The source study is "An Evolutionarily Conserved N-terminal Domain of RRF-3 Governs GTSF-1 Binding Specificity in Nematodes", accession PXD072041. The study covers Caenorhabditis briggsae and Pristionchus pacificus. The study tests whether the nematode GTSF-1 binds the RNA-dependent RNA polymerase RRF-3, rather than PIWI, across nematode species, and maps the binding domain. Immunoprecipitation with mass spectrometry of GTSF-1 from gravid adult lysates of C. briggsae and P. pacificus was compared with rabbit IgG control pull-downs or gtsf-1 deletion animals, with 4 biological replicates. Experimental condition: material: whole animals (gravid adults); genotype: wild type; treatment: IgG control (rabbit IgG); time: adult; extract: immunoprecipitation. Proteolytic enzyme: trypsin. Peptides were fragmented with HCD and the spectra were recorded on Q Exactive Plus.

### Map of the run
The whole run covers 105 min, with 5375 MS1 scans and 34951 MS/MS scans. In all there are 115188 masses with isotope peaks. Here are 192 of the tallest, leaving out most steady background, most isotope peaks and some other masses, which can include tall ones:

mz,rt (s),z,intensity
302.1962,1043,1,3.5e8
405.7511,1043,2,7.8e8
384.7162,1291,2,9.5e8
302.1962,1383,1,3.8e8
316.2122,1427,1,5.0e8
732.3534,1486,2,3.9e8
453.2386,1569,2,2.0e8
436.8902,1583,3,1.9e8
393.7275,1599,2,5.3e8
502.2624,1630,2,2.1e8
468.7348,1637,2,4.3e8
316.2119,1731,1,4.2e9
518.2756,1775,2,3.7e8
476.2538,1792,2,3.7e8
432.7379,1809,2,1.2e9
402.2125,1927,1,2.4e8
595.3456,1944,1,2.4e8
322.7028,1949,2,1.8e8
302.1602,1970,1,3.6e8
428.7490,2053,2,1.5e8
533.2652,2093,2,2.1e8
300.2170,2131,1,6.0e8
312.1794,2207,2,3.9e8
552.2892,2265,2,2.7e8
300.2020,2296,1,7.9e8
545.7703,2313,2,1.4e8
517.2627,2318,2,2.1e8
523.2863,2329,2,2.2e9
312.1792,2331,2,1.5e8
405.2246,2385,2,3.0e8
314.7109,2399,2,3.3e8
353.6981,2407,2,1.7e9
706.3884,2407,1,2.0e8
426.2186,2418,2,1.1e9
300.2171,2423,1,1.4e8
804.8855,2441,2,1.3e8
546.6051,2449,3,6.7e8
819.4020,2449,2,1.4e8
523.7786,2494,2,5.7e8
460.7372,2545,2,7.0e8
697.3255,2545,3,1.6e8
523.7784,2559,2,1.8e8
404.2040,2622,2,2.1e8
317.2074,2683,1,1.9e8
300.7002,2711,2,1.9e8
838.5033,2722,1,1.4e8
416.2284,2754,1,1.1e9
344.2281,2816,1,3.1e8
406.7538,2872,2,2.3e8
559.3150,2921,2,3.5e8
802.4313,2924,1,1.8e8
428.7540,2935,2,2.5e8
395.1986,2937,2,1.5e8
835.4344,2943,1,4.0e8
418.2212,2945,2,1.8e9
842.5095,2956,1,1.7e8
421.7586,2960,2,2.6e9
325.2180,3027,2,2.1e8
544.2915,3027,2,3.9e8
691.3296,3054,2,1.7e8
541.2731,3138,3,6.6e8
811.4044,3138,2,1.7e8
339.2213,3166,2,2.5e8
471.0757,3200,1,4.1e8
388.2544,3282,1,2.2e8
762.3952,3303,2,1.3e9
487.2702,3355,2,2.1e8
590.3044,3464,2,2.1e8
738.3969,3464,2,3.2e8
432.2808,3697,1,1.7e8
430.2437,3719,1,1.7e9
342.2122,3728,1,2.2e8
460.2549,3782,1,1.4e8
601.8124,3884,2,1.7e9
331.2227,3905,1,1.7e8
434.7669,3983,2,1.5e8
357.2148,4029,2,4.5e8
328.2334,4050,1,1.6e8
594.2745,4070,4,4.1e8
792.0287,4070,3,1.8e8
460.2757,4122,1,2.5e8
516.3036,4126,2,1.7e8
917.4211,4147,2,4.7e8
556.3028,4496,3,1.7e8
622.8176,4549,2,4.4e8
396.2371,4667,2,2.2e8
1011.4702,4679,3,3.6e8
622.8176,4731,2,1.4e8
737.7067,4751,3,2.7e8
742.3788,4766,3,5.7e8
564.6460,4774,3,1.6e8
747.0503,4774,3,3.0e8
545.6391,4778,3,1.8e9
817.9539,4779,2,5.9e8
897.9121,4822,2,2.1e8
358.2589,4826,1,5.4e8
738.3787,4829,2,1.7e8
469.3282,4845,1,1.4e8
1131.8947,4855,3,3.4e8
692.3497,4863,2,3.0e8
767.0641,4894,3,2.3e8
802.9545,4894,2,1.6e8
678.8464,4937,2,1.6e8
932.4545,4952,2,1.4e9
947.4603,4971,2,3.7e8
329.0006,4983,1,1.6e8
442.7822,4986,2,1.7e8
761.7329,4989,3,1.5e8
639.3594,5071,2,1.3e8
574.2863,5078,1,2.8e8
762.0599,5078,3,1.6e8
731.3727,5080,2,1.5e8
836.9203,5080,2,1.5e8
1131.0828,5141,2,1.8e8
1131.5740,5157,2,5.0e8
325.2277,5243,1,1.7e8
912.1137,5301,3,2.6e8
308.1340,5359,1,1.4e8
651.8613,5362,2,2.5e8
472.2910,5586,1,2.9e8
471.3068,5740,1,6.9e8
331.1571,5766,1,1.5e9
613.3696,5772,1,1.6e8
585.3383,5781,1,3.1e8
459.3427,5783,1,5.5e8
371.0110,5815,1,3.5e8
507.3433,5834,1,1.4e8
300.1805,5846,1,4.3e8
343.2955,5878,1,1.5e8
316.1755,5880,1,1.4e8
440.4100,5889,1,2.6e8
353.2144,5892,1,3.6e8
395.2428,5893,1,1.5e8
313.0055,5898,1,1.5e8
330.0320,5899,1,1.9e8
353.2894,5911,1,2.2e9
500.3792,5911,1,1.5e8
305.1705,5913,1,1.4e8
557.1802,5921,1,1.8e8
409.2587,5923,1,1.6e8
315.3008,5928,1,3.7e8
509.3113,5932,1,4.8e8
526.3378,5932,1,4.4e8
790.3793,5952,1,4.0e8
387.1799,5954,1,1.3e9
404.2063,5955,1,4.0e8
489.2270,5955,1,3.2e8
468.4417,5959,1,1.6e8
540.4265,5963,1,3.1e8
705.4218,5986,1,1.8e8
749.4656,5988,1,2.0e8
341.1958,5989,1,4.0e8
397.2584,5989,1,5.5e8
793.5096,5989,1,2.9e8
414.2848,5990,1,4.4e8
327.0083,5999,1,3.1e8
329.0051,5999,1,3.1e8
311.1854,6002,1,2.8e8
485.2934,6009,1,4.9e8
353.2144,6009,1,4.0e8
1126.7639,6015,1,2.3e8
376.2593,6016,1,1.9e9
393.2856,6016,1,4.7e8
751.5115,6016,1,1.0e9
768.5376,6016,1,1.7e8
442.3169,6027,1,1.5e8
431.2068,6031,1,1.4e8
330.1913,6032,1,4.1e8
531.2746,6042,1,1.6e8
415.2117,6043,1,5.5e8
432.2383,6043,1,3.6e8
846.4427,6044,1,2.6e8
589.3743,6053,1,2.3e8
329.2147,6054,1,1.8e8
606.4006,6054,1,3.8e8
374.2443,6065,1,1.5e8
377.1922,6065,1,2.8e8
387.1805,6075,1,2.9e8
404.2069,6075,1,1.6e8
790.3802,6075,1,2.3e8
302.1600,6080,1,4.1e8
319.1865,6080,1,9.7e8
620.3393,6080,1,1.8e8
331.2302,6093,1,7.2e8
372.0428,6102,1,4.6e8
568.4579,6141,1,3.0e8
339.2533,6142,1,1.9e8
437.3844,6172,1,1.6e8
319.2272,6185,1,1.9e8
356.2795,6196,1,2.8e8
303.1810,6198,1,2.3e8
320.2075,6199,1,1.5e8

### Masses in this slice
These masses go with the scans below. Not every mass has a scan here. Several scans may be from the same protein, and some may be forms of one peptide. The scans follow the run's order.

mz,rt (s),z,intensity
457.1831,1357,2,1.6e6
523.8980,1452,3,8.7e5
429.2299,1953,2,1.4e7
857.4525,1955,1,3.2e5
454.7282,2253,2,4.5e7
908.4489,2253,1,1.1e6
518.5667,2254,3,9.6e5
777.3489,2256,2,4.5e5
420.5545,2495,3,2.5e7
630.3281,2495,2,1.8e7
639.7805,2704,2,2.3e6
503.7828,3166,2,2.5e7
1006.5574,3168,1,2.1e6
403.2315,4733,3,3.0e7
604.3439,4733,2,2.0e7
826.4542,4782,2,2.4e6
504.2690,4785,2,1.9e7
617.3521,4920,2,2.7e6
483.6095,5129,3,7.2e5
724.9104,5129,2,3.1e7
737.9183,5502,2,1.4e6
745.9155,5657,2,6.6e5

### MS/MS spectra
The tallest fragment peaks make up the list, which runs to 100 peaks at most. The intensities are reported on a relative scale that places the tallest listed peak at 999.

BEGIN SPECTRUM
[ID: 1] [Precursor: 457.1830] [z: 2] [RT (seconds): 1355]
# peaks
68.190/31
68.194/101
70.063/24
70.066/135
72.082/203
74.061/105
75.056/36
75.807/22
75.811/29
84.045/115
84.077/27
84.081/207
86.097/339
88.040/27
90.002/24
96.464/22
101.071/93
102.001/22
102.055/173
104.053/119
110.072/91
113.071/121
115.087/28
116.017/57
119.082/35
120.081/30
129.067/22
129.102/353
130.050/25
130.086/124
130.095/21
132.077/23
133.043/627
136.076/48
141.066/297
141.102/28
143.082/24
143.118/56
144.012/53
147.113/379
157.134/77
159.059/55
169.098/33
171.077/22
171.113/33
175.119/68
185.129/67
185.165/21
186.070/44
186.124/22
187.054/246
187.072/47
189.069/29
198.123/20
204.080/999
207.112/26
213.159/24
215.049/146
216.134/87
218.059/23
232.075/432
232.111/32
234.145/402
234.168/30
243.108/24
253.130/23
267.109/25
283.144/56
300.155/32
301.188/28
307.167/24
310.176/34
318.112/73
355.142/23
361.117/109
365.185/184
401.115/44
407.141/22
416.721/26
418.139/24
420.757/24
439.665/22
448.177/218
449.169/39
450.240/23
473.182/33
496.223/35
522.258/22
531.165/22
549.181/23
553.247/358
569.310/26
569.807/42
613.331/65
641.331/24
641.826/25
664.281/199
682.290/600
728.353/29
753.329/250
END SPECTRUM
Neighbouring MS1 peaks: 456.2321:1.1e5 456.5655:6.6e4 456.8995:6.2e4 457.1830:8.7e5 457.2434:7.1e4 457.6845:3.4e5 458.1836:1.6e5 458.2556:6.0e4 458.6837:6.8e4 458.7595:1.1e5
Explained peaks:
mz,ion
147.113,y1 +K
234.145,y2 +S
365.185,y3 +M
496.223,y4 +M
553.247,y5 +G
682.290,y6 +E
753.329,y7 +A
232.075,b2 +C[+57.0215]A
361.117,b3 +E
418.139,b4 +G
549.181,b5 +M
129.102,y1-H2O
130.086,y1-NH3
216.134,y2-H2O
664.281,y6-H2O
531.165,b5-H2O
133.043,a1
204.080,a2
448.177,precursor-H2O++
187.072,internal EG
189.069,internal GM
318.112,internal EGM
407.141,internal GMMS
84.045,immonium E-H2O
84.081,immonium K-NH3
102.055,immonium E
104.053,immonium M
Possible sequences:
1. C[+57.0215]AEGMMSK (0.99)

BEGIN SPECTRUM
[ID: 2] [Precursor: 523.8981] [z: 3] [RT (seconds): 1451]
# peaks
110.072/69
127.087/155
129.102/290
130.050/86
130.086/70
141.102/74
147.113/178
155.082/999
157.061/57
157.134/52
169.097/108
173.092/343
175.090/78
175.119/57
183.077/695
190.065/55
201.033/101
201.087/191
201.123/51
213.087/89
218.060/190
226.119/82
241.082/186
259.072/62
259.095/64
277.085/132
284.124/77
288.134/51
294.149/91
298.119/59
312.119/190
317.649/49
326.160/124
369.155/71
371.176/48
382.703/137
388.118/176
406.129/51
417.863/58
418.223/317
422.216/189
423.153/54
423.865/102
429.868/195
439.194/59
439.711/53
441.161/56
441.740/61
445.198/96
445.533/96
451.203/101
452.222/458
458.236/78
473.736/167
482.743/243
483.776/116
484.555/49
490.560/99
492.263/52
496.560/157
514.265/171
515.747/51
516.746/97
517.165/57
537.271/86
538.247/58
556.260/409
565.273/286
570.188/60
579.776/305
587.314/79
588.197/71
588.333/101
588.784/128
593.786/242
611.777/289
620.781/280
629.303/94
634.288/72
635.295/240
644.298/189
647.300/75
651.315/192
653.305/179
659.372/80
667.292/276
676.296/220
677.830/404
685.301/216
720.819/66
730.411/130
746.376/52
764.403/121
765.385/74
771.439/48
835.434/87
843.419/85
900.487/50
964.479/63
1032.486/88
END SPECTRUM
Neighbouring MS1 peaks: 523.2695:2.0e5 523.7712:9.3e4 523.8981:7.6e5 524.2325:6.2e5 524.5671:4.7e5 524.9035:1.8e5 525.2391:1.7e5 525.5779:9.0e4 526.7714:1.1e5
Explained peaks:
mz,ion
147.113,y1 +K
294.149,y2 +M[+15.9949]
537.271,y4 +DK
651.315,y5 +N
326.160,y5++
764.403,y6 +L
382.703,y6++
835.434,y7 +A
418.223,y7++
964.479,y8 +E
482.743,y8++
556.260,y9++ +M[+15.9949]
620.781,y10++ +E
685.301,y11++ +E
720.819,y12++ +A
201.087,b2 +EA
129.102,y1-H2O
130.086,y1-NH3
587.314,y5-CH4SO
634.288,y5-NH3
317.649,y5-NH3++
771.439,y7-CH4SO
473.736,y8-H2O++
588.784,y10-CH4SO++
611.777,y10-H2O++
653.305,y11-CH4SO++
676.296,y11-H2O++
183.077,b2-H2O
312.119,b3-H2O
441.161,b4-H2O
588.197,b5-H2O
173.092,a2
388.118,internal EEM[+15.9949]-H2O
406.129,internal EEM[+15.9949]
Possible sequences:
1. EAEEM[+15.9949]EALNDKM[+15.9949]K (0.99)

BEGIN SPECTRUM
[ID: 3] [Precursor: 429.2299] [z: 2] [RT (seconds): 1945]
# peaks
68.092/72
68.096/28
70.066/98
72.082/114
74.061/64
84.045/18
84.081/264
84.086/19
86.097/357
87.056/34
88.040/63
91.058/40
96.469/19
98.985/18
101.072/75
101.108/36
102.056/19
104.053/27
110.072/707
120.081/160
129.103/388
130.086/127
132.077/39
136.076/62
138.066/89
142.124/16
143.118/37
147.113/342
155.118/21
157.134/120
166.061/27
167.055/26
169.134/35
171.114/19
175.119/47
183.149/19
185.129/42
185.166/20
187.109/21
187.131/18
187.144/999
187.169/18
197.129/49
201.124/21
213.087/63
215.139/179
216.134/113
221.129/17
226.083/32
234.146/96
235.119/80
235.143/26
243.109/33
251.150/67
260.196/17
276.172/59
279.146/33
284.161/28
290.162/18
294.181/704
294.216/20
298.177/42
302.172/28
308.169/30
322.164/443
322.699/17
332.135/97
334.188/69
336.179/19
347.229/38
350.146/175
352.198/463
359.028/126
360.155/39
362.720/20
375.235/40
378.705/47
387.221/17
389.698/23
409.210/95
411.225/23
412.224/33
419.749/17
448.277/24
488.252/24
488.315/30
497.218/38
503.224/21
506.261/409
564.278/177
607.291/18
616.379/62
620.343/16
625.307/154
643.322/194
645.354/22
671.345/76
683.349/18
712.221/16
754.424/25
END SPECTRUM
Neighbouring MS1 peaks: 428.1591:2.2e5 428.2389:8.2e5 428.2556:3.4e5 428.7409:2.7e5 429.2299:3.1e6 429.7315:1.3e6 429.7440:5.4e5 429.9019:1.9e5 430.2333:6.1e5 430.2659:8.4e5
Explained peaks:
mz,ion
147.113,y1 +K
294.181,y2 +F
409.210,y3 +D
506.261,y4 +P
643.322,y5 +H
322.164,y5++
378.705,y6++ +L
215.139,b2 +TL
352.198,b3 +H
564.278,b5 +PD
129.103,y1-H2O
130.086,y1-NH3
276.172,y2-H2O
488.252,y4-H2O
625.307,y5-H2O
197.129,b2-H2O
334.188,b3-H2O
74.061,a1
187.144,a2
213.087,internal PD
235.119,internal HP
251.150,internal LH
350.146,internal HPD
360.155,internal PDF
497.218,internal HPDF
70.066,immonium P
84.081,immonium K-NH3
86.097,immonium L/I
88.040,immonium D
101.108,immonium K
110.072,immonium H
120.081,immonium F
Possible sequences:
1. TLHPDFK (0.99)

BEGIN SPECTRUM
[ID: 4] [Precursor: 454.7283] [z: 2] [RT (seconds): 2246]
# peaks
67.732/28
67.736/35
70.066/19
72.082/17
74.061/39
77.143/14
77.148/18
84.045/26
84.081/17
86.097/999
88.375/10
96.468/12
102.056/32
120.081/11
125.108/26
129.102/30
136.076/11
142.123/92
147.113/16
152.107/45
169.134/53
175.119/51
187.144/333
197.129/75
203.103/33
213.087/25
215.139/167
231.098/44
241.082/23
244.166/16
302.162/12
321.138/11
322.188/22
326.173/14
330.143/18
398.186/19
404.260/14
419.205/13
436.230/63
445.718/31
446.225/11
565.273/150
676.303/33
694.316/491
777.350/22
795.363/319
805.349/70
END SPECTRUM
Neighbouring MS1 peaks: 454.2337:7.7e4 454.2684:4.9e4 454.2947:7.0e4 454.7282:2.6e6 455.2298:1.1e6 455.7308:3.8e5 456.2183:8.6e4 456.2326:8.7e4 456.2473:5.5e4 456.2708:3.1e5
Explained peaks:
mz,ion
175.119,y1 +R
322.188,y2 +F
436.230,y3 +N
565.273,y4 +E
694.316,y5 +E
795.363,y6 +T
398.186,y6++
215.139,b2 +LT
419.205,y3-NH3
676.303,y5-H2O
777.350,y6-H2O
197.129,b2-H2O
326.173,b3-H2O
187.144,a2
445.718,precursor-H2O++
203.103,internal TE-CO
213.087,internal TE-H2O
231.098,internal TE
74.061,immonium T
84.045,immonium E-H2O
86.097,immonium L/I
102.056,immonium E
120.081,immonium F
Possible sequences:
1. LTEENFR (0.98)

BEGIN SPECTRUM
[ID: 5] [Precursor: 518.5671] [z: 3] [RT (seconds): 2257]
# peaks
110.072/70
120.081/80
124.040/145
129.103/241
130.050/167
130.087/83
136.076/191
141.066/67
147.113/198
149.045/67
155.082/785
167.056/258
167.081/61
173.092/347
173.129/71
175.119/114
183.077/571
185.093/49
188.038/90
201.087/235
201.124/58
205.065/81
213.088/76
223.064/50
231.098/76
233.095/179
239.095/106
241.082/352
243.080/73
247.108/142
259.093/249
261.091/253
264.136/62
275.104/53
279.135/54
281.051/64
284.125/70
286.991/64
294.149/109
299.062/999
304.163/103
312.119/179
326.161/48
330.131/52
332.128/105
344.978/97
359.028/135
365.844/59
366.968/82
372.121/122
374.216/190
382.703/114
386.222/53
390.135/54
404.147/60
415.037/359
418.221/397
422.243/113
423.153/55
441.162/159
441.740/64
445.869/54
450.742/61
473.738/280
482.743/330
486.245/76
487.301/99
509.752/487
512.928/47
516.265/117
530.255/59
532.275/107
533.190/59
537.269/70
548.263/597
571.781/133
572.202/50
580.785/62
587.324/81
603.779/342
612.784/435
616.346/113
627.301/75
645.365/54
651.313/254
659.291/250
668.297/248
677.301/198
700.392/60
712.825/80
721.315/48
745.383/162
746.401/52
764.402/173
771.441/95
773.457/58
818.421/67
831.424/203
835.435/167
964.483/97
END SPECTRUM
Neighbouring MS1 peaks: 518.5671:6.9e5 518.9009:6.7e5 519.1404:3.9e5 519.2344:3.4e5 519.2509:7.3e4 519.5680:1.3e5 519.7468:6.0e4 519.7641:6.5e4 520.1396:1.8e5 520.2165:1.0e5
Against scan 2, this peptide measures about 15.99 Da lighter. Recurring here: that scan's y5, y5++, y6, y6++, y7, y7++, y8 and y8++. Moved by the same mass, divided by the ion's charge: scan 2's y9++ to 548.263, y10++ to 612.784, y11++ to 677.301, y12++ to 712.825.
Explained peaks:
mz,ion
147.113,y1 +K
294.149,y2 +M[+15.9949]
422.243,y3 +K
537.269,y4 +D
651.313,y5 +N
326.161,y5++
764.402,y6 +L
382.703,y6++
835.435,y7 +A
418.221,y7++
964.483,y8 +E
482.743,y8++
548.263,y9++ +M
612.784,y10++ +E
677.301,y11++ +E
712.825,y12++ +A
201.087,b2 +EA
330.131,b3 +E
129.103,y1-H2O
130.087,y1-NH3
771.441,y7-CH4SO
386.222,y7-CH4SO++
450.742,y8-CH4SO++
473.738,y8-H2O++
516.265,y9-CH4SO++
580.785,y10-CH4SO++
603.779,y10-H2O++
668.297,y11-H2O++
183.077,b2-H2O
312.119,b3-H2O
441.162,b4-H2O
572.202,b5-H2O
173.092,a2
332.128,internal MEA
372.121,internal EEM-H2O
390.135,internal EEM
Possible sequences:
1. EAEEMEALNDKM[+15.9949]K (0.99)

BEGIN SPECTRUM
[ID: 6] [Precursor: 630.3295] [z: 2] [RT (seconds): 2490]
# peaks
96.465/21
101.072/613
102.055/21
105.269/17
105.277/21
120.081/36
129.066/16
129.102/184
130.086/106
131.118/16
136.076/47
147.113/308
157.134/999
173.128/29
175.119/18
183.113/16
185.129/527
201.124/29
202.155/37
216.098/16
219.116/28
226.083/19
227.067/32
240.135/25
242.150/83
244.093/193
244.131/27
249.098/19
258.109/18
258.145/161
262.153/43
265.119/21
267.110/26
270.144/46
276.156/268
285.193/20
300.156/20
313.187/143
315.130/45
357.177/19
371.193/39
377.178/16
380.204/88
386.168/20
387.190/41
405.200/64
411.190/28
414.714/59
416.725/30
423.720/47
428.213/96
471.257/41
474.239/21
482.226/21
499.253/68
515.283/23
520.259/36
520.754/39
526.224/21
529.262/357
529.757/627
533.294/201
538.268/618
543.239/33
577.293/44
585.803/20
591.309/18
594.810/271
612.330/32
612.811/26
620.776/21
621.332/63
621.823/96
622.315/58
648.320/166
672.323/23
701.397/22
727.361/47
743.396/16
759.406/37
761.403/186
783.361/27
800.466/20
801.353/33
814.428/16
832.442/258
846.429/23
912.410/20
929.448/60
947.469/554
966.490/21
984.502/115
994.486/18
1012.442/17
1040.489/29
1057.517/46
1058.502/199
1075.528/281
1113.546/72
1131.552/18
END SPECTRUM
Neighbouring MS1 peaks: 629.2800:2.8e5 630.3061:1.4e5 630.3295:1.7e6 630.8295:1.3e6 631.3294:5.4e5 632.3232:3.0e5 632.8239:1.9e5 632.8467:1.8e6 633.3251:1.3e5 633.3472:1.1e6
Explained peaks:
mz,ion
147.113,y1 +K
276.156,y2 +E
405.200,y3 +E
533.294,y4 +K
648.320,y5 +D
761.403,y6 +L
832.442,y7 +A
416.725,y7++
947.469,y8 +D
474.239,y8++
1075.528,y9 +Q
538.268,y9++
594.810,y10++ +L
185.129,b2 +AL
313.187,b3 +Q
428.213,b4 +D
499.253,b5 +A
612.330,b6 +L
727.361,b7 +D
984.502,b9 +KE
1113.546,b10 +E
129.102,y1-H2O
130.086,y1-NH3
258.145,y2-H2O
387.190,y3-H2O
515.283,y4-H2O
743.396,y6-H2O
814.428,y7-H2O
1057.517,y9-H2O
1058.502,y9-NH3
529.262,y9-H2O++
529.757,y9-NH3++
585.803,y10-H2O++
411.190,b4-NH3
482.226,b5-NH3
966.490,b9-H2O
157.134,a2
285.193,a3
471.257,a5
216.098,internal QD-CO
242.150,internal LQ
244.093,internal QD
244.131,internal DK
300.156,internal DAL
315.130,internal QDA
357.177,internal LQD
101.072,immonium Q
102.055,immonium E
Possible sequences:
1. ALQDALDKEEK (0.99)

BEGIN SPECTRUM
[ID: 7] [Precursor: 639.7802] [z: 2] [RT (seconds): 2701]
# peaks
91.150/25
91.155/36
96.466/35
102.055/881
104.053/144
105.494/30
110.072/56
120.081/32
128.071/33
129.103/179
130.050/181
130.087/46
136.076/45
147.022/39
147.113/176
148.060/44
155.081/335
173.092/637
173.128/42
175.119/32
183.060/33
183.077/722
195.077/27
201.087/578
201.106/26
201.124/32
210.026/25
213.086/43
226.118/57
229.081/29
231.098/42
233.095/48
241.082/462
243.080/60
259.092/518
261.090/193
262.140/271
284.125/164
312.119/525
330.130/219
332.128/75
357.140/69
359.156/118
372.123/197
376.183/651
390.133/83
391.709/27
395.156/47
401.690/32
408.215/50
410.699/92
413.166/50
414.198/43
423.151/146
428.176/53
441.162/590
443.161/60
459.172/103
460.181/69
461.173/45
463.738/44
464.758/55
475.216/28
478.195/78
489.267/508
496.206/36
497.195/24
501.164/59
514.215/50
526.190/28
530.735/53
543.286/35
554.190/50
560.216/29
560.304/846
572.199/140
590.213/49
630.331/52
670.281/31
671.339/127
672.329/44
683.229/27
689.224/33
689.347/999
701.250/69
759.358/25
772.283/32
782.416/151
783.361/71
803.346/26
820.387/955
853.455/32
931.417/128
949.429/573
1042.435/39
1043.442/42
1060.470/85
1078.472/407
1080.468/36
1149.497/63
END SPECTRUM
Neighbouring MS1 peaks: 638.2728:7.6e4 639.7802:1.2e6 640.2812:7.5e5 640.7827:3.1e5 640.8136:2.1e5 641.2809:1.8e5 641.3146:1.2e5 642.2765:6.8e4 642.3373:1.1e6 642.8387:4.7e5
Against scan 5, this peptide measures about 275.13 Da lighter. Recurring here: scan 5's b2, b3 and y1. Shifted by that mass: scan 5's y4 to 262.140 (y2 here), y5 to 376.183 (y3 here), y6 to 489.267 (y4 here), y7 to 560.304 (y5 here), y8 to 689.347 (y6 here).
Explained peaks:
mz,ion
147.113,y1 +K
262.140,y2 +D
376.183,y3 +N
489.267,y4 +L
560.304,y5 +A
689.347,y6 +E
820.387,y7 +M
410.699,y7++
949.429,y8 +E
475.216,y8++
1078.472,y9 +E
201.087,b2 +EA
330.130,b3 +E
459.172,b4 +E
590.213,b5 +M
129.103,y1-H2O
130.087,y1-NH3
359.156,y3-NH3
671.339,y6-H2O
401.690,y7-H2O++
931.417,y8-H2O
1060.470,y9-H2O
530.735,y9-H2O++
183.077,b2-H2O
312.119,b3-H2O
441.162,b4-H2O
572.199,b5-H2O
701.250,b6-H2O
772.283,b7-H2O
102.055,a1
173.092,a2
231.098,internal EE-CO
233.095,internal EM-CO
241.082,internal EE-H2O
243.080,internal EM-H2O
259.092,internal EE
261.090,internal EM
332.128,internal MEA
372.123,internal EEM-H2O
390.133,internal EEM
414.198,internal ALND
461.173,internal AEEM
104.053,immonium M
Possible sequences:
1. EAEEMEALNDK (0.99)

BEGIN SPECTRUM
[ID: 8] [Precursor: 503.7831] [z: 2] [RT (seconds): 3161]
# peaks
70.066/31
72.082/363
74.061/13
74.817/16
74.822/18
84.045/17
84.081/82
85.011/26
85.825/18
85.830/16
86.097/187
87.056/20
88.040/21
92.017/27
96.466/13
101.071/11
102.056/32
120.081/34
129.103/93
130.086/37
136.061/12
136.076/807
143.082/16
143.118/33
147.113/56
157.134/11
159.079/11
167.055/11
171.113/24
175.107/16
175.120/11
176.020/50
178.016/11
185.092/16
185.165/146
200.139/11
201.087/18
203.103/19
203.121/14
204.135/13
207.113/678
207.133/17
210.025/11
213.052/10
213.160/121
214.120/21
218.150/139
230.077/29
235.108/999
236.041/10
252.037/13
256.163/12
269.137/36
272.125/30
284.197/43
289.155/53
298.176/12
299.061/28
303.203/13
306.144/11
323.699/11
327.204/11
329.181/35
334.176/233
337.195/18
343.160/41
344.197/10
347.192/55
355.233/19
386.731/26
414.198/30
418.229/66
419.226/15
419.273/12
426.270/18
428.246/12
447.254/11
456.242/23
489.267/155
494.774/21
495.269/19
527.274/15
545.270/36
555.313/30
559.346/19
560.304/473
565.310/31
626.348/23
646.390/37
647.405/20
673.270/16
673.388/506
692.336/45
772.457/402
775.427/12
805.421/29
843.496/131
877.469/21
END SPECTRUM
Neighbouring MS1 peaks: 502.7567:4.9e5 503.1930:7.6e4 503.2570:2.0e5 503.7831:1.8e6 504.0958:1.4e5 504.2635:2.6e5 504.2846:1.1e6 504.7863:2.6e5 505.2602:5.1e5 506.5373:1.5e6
Explained peaks:
mz,ion
147.113,y1 +K
218.150,y2 +A
347.192,y3 +E
418.229,y4 +A
489.267,y5 +A
560.304,y6 +A
673.388,y7 +L
337.195,y7++
772.457,y8 +V
386.731,y8++
843.496,y9 +A
235.108,b2 +YA
334.176,b3 +V
129.103,y1-H2O
130.086,y1-NH3
200.139,y2-H2O
329.181,y3-H2O
207.113,a2
494.774,precursor-H2O++
495.269,precursor-NH3++
143.082,internal AA
143.118,internal AV-CO
171.113,internal AV
185.165,internal VL-CO
201.087,internal AE
213.160,internal VL
214.120,internal AAA
256.163,internal LAA
272.125,internal AAE
284.197,internal AVL
327.204,internal LAAA
343.160,internal AAAE
355.233,internal AVLA
72.082,immonium V
84.045,immonium E-H2O
84.081,immonium K-NH3
86.097,immonium L/I
102.056,immonium E
136.076,immonium Y
Possible sequences:
1. YAVLAAAEAK (0.99)

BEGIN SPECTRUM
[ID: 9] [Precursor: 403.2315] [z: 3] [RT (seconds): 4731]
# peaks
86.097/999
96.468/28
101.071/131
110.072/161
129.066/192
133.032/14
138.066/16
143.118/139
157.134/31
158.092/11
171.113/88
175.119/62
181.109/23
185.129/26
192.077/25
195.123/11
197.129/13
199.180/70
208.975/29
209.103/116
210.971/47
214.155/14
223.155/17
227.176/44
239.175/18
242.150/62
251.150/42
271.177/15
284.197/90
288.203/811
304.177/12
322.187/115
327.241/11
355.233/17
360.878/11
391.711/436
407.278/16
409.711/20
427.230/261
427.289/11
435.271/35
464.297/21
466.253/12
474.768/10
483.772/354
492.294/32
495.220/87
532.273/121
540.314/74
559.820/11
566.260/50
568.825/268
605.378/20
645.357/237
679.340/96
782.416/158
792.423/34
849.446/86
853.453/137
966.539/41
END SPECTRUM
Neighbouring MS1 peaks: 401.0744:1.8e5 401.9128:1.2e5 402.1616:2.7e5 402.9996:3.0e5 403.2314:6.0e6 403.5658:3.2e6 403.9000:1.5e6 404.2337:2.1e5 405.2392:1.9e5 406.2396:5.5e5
Explained peaks:
mz,ion
175.119,y1 +R
288.203,y2 +L
532.273,y4 +ED
645.357,y5 +L
782.416,y6 +H
391.711,y6++
853.453,y7 +A
427.230,y7++
966.539,y8 +L
483.772,y8++
540.314,y9++ +I
568.825,y10++ +G
129.066,b2 +AG
242.150,b3 +I
355.233,b4 +L
158.092,y1-NH3
271.177,y2-NH3
474.768,y8-H2O++
559.820,y10-H2O++
101.071,a2
214.155,a3
327.241,a4
143.118,internal GI-CO
157.134,internal LA-CO
171.113,internal GI
181.109,internal AH-CO
185.129,internal LA
199.180,internal IL-CO
209.103,internal AH
223.155,internal HL-CO
227.176,internal IL
251.150,internal HL
284.197,internal GIL
322.187,internal LAH
435.271,internal ILAH
495.220,internal HLED
86.097,immonium L/I
110.072,immonium H
Possible sequences:
1. AGILAHLEDLR (0.99)

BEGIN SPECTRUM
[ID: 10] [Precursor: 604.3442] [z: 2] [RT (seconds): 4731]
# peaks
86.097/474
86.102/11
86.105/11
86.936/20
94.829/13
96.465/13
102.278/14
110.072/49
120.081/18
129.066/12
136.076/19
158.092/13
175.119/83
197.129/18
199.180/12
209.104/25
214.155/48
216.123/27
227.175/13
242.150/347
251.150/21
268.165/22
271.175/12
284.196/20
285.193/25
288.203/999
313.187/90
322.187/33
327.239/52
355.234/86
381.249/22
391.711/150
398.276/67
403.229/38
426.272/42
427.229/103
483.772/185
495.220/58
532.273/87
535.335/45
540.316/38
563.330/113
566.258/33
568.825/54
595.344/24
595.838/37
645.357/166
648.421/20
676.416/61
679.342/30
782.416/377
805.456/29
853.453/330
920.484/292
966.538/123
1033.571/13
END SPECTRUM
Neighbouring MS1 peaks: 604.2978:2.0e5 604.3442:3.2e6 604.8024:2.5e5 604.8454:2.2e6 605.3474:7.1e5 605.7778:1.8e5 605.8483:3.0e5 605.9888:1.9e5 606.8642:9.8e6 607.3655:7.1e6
The same neutral mass as scan 9, at another charge and at about the same time. Recurring here: scan 9's y6, y6++, y7, y7++, y8, y8++, y9++ and y10++.
Explained peaks:
mz,ion
175.119,y1 +R
288.203,y2 +L
403.229,y3 +D
532.273,y4 +E
645.357,y5 +L
782.416,y6 +H
391.711,y6++
853.453,y7 +A
427.229,y7++
966.538,y8 +L
483.772,y8++
540.316,y9++ +I
568.825,y10++ +G
129.066,b2 +AG
242.150,b3 +I
355.234,b4 +L
426.272,b5 +A
563.330,b6 +H
676.416,b7 +L
805.456,b8 +E
920.484,b9 +D
1033.571,b10 +L
158.092,y1-NH3
271.175,y2-NH3
214.155,a3
327.239,a4
398.276,a5
535.335,a6
648.421,a7
595.344,precursor-H2O++
199.180,internal IL-CO
209.104,internal AH
227.175,internal IL
251.150,internal HL
284.196,internal GIL
322.187,internal LAH
495.220,internal HLED
86.097,immonium L/I
110.072,immonium H
Possible sequences:
1. AGILAHLEDLR (0.99)

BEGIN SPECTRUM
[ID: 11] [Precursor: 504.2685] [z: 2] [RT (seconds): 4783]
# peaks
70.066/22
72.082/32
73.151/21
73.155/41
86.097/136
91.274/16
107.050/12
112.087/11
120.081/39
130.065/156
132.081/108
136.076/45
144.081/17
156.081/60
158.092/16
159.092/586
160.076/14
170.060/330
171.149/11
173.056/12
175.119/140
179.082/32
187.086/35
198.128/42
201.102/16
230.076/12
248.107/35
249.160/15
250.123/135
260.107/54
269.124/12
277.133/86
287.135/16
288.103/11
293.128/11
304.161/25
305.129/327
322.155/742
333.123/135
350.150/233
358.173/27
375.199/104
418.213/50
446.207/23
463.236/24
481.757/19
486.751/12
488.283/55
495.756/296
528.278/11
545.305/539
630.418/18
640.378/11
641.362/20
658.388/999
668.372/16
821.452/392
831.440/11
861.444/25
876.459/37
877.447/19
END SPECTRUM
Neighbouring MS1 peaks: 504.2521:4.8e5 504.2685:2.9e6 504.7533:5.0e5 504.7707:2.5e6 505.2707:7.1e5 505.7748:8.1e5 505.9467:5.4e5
Explained peaks:
mz,ion
175.119,y1 +R
304.161,y2 +E
375.199,y3 +A
488.283,y4 +L
545.305,y5 +G
658.388,y6 +L
821.452,y7 +Y
350.150,b2 +WY
463.236,b3 +L
158.092,y1-NH3
287.135,y2-NH3
358.173,y3-NH3
528.278,y5-NH3
640.378,y6-H2O
641.362,y6-NH3
322.155,a2
495.756,precursor-NH3++
86.097,immonium L/I
112.087,immonium R-NH3
136.076,immonium Y
159.092,immonium W
Possible sequences:
1. WYLGLAER (0.99)

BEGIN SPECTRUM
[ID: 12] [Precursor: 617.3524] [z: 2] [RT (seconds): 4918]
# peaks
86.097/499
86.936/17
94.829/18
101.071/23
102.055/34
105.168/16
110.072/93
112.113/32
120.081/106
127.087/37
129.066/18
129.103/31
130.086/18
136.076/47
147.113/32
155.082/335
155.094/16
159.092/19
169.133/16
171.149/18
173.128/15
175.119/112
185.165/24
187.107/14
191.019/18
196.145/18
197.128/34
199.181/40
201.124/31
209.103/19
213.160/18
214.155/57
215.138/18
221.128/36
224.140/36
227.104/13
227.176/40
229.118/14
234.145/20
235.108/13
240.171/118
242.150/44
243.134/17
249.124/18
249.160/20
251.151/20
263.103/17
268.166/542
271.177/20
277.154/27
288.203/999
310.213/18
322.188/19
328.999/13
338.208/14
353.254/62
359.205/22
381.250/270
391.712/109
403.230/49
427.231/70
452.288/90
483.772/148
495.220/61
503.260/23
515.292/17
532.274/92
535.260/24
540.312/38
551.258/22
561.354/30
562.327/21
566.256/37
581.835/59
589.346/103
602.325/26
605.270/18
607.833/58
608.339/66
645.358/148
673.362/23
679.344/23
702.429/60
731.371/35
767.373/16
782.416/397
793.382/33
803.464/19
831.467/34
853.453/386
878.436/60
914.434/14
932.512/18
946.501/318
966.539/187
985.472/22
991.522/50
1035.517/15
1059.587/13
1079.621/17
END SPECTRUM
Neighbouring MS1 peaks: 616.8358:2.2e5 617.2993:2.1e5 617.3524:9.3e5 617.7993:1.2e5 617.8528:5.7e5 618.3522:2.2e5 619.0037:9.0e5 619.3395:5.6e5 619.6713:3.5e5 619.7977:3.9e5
Against scan 10, this peptide measures about 26.02 Da heavier. The peaks in common include that scan's y5, y6, y6++, y7, y7++, y8, y8++ and y9++. Moved by the same mass: that scan's b2 to 155.082, b3 to 268.166, b4 to 381.250, b5 to 452.288, b6 to 589.346.
Explained peaks:
mz,ion
175.119,y1 +R
288.203,y2 +L
403.230,y3 +D
532.274,y4 +E
645.358,y5 +L
782.416,y6 +H
391.712,y6++
853.453,y7 +A
427.231,y7++
966.539,y8 +L
483.772,y8++
1079.621,y9 +I
540.312,y9++
155.082,b2 +[+26.0157]-AG
268.166,b3 +I
381.250,b4 +L
452.288,b5 +A
589.346,b6 +H
702.429,b7 +L
831.467,b8 +E
946.501,b9 +D
1059.587,b10 +L
271.177,y2-NH3
127.087,a2
240.171,a3
353.254,a4
561.354,a6
199.181,internal IL-CO
201.124,internal DL-CO
209.103,internal AH
215.138,internal LE-CO
227.176,internal IL
229.118,internal DL
243.134,internal LE
251.151,internal HL
322.188,internal LAH
495.220,internal HLED
86.097,immonium L/I
102.055,immonium E
110.072,immonium H
Possible sequences:
1. [+26.0157]-AGILAHLEDLR (0.55)

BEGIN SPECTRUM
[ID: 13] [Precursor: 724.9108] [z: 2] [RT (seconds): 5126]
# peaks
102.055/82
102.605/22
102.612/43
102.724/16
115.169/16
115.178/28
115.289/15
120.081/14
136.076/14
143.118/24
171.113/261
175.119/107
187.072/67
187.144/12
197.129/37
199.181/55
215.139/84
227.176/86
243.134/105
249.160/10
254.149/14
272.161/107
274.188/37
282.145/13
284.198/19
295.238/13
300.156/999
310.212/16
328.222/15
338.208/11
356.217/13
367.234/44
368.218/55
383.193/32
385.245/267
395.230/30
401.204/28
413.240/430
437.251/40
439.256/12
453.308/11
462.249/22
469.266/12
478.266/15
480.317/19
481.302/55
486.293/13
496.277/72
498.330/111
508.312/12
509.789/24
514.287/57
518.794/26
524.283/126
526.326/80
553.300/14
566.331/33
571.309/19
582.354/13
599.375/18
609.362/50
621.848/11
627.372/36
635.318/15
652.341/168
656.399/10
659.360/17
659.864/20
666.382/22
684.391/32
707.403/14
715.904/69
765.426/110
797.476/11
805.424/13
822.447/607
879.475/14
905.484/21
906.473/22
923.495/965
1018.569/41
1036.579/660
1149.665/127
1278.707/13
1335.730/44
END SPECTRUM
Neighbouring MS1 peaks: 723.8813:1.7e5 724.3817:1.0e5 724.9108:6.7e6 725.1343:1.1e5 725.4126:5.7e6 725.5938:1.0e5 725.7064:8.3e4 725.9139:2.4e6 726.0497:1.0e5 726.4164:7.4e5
Explained peaks:
mz,ion
175.119,y1 +R
274.188,y2 +V
437.251,y3 +Y
524.283,y4 +S
652.341,y5 +Q
765.426,y6 +L
822.447,y7 +G
923.495,y8 +T
462.249,y8++
1036.579,y9 +L
518.794,y9++
1149.665,y10 +I
1278.707,y11 +E
1335.730,y12 +G
171.113,b2 +LG
300.156,b3 +E
413.240,b4 +I
526.326,b5 +L
627.372,b6 +T
684.391,b7 +G
797.476,b8 +L
635.318,y5-NH3
805.424,y7-NH3
905.484,y8-H2O
906.473,y8-NH3
1018.569,y9-H2O
509.789,y9-H2O++
566.331,y10-H2O++
659.360,y12-H2O++
282.145,b3-H2O
395.230,b4-H2O
508.312,b5-H2O
609.362,b6-H2O
666.382,b7-H2O
143.118,a2
272.161,a3
385.245,a4
498.330,a5
599.375,a6
656.399,a7
715.904,precursor-H2O++
187.072,internal GE
187.144,internal LT-CO
197.129,internal LT-H2O
199.181,internal IL-CO
215.139,internal LT
227.176,internal IL
243.134,internal EI
310.212,internal ILT-H2O
328.222,internal ILT
338.208,internal EIL-H2O
356.217,internal EIL
102.055,immonium E
136.076,immonium Y
659.864,y12-H2O++ M+1
Possible sequences:
1. LGEILTGLQSYVR (0.99)

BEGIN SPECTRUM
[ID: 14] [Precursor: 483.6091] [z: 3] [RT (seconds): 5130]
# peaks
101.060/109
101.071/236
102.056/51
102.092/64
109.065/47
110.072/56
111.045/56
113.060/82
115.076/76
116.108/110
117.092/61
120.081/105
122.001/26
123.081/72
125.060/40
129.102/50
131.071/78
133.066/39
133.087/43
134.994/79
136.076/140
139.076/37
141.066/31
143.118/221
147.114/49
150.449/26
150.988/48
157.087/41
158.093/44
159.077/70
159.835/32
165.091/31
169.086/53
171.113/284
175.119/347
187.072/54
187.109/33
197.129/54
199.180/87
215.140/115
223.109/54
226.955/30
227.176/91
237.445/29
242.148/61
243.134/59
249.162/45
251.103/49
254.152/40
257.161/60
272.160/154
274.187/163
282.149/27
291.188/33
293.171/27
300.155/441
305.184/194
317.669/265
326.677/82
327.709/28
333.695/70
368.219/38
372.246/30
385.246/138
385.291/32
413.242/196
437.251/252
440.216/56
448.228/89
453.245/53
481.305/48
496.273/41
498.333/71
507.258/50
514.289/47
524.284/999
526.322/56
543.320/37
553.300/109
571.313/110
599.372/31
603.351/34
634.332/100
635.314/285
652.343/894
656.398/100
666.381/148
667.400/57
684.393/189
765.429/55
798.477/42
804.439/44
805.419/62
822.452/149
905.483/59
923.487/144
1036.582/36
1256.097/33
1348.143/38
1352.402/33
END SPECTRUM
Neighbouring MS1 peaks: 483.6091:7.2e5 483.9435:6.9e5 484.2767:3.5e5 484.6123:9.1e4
The same neutral mass as scan 13, in a different charge state and at about the same time. Shared peaks include scan 13's y2, y3, y4, y5, y6, y7, y8 and y9.
Explained peaks:
mz,ion
175.119,y1 +R
274.187,y2 +V
437.251,y3 +Y
524.284,y4 +S
652.343,y5 +Q
326.677,y5++
765.429,y6 +L
822.452,y7 +G
923.487,y8 +T
1036.582,y9 +L
171.113,b2 +LG
300.155,b3 +E
413.242,b4 +I
526.322,b5 +L
684.393,b7 +TG
158.093,y1-NH3
257.161,y2-NH3
507.258,y4-NH3
634.332,y5-H2O
635.314,y5-NH3
317.669,y5-H2O++
804.439,y7-H2O
805.419,y7-NH3
905.483,y8-H2O
453.245,y8-H2O++
282.149,b3-H2O
666.381,b7-H2O
143.118,a2
272.160,a3
385.246,a4
498.333,a5
656.398,a7
141.066,internal TG-H2O
159.077,internal TG
187.072,internal GE
197.129,internal LT-H2O
199.180,internal IL-CO
215.140,internal LT
223.109,internal SY-CO
227.176,internal IL
242.148,internal LQ
243.134,internal EI
251.103,internal SY
101.071,immonium Q
102.056,immonium E
136.076,immonium Y
Possible sequences:
1. LGEILTGLQSYVR (0.99)

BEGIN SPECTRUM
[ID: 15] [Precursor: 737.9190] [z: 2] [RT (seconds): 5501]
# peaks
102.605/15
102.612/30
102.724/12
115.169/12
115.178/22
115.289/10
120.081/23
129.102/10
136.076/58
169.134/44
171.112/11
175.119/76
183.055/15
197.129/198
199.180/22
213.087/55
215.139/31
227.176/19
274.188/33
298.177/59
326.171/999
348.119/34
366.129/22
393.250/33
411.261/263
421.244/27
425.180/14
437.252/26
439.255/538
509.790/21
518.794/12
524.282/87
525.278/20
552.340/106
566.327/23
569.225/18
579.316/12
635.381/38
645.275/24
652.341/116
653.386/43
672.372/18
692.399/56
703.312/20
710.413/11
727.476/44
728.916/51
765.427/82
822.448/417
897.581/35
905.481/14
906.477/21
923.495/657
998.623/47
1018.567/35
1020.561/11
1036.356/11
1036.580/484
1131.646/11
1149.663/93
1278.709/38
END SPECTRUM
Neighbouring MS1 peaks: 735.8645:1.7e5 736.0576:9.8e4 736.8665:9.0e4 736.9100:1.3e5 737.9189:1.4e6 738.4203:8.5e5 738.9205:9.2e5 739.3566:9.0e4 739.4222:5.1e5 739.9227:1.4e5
Compared with scan 13, the neutral mass is about 26.02 Da heavier. Recurring here: scan 13's y5, y6, y7, y8, y9, y9++, y10 and y11. Moved by the same mass: that scan's b2 to 197.129, b3 to 326.171, b4 to 439.255, b5 to 552.340, b6 to 653.386.
Explained peaks:
mz,ion
175.119,y1 +R
274.188,y2 +V
437.252,y3 +Y
524.282,y4 +S
652.341,y5 +Q
765.427,y6 +L
822.448,y7 +G
923.495,y8 +T
1036.580,y9 +L
518.794,y9++
1149.663,y10 +I
1278.709,y11 +E
197.129,b2 +[+26.0157]-LG
326.171,b3 +E
439.255,b4 +I
552.340,b5 +L
653.386,b6 +T
710.413,b7 +G
905.481,y8-H2O
906.477,y8-NH3
1018.567,y9-H2O
509.790,y9-H2O++
1131.646,y10-H2O
566.327,y10-H2O++
421.244,b4-H2O
635.381,b6-H2O
692.399,b7-H2O
169.134,a2
298.177,a3
411.261,a4
728.916,precursor-H2O++
171.112,internal GL
199.180,internal IL-CO
215.139,internal LT
227.176,internal IL
136.076,immonium Y
Possible sequences:
1. [+26.0157]-LGEILTGLQSYVR (0.85)

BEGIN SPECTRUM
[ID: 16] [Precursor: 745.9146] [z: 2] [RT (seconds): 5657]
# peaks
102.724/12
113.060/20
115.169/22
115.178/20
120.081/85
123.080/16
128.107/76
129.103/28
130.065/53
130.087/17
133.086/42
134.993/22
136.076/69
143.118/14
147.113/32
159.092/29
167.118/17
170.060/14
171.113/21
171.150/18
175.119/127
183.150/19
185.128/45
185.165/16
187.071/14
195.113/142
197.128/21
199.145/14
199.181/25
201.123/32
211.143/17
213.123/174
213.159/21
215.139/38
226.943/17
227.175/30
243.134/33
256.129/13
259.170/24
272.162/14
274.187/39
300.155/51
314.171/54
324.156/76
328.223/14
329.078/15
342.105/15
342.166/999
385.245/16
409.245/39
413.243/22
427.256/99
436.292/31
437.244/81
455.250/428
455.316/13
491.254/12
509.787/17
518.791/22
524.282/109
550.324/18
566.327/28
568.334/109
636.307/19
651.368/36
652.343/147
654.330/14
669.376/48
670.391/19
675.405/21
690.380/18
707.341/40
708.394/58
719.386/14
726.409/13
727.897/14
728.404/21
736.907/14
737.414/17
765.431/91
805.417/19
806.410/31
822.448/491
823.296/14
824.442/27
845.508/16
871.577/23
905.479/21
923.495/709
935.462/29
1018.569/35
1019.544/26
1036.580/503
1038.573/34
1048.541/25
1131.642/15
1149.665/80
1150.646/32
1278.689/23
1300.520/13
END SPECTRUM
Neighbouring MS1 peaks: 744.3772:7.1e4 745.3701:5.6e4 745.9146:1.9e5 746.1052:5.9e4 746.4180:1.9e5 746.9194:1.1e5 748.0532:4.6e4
Against scan 13, this peptide measures about 42.01 Da heavier. The peaks in common include that scan's y4, y5, y6, y7, y8, y9, y9++ and y10. Moved by the same mass: scan 13's b2 to 213.123, b3 to 342.166, b4 to 455.250, b5 to 568.334, b6 to 669.376.
Explained peaks:
mz,ion
175.119,y1 +R
274.187,y2 +V
524.282,y4 +SY
652.343,y5 +Q
765.431,y6 +L
822.448,y7 +G
923.495,y8 +T
1036.580,y9 +L
518.791,y9++
1149.665,y10 +I
213.123,b2 +[+42.0106]-LG
342.166,b3 +E
455.250,b4 +I
568.334,b5 +L
669.376,b6 +T
726.409,b7 +G
805.417,y7-NH3
905.479,y8-H2O
1018.569,y9-H2O
1019.544,y9-NH3
509.787,y9-H2O++
1131.642,y10-H2O
566.327,y10-H2O++
195.113,b2-H2O
324.156,b3-H2O
550.324,b5-H2O
651.368,b6-H2O
708.394,b7-H2O
128.107,a1
185.128,a2
314.171,a3
427.256,a4
736.907,precursor-H2O++
143.118,internal GL-CO
171.113,internal GL
187.071,internal GE
197.128,internal LT-H2O
199.181,internal IL-CO
215.139,internal LT
227.175,internal IL
243.134,internal EI
272.162,internal LTG
300.155,internal GEI
328.223,internal ILT
385.245,internal ILTG
136.076,immonium Y
737.414,precursor-H2O++ M+1
Possible sequences:
1. [+42.0106]-LGEILTGLQSYVR (0.85)

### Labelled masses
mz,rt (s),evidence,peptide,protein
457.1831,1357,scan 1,C[+57.0215]AEGMMSK,Unc-54 (A0A2A6B7G8)
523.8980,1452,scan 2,EAEEM[+15.9949]EALNDKM[+15.9949]K,Unc-54 (A0A2A6B7G8)
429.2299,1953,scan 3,TLHPDFK,Unc-54 (A0A2A6B7G8)
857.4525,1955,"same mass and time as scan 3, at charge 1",TLHPDFK,Unc-54 (A0A2A6B7G8)
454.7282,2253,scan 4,LTEENFR,Unc-54 (A0A2A6B7G8)
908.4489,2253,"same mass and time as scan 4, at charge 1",LTEENFR,Unc-54 (A0A2A6B7G8)
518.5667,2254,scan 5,EAEEMEALNDKM[+15.9949]K,Unc-54 (A0A2A6B7G8)
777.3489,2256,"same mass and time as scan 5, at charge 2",EAEEMEALNDKM[+15.9949]K,Unc-54 (A0A2A6B7G8)
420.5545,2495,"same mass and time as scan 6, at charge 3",ALQDALDKEEK,Unc-54 (A0A2A6B7G8)
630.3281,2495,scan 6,ALQDALDKEEK,Unc-54 (A0A2A6B7G8)
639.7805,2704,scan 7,EAEEMEALNDK,Unc-54 (A0A2A6B7G8)
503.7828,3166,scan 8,YAVLAAAEAK,Unc-54 (A0A2A6B7G8)
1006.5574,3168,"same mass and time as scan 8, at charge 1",YAVLAAAEAK,Unc-54 (A0A2A6B7G8)
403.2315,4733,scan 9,AGILAHLEDLR,Unc-54 (A0A2A6B7G8)
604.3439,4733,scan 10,AGILAHLEDLR,Unc-54 (A0A2A6B7G8)
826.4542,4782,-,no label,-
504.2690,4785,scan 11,WYLGLAER,Unc-54 (A0A2A6B7G8)
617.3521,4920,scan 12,[+26.0157]-AGILAHLEDLR (uncertain),"Unc-54 (A0A2A6B7G8), if the peptide is right"
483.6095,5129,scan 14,LGEILTGLQSYVR,Unc-54 (A0A2A6B7G8)
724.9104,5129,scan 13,LGEILTGLQSYVR,Unc-54 (A0A2A6B7G8)
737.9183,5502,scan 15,[+26.0157]-LGEILTGLQSYVR,Unc-54 (A0A2A6B7G8)
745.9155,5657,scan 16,[+42.0106]-LGEILTGLQSYVR,Unc-54 (A0A2A6B7G8)

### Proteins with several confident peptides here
- Scans 1, 2, 3, 4, 5, 6, 7, 8, 9, 10, 11, 13, 14, 15 and 16: 10 peptides of Unc-54 (WBGene00117763, A0A2A6B7G8, Pristionchus pacificus). These scans cover residues 724-730, 733-742, 750-757, 764-770, 780-790, 794-814 and 864-887 of its 1973 residues. Scan 12 may belong here too.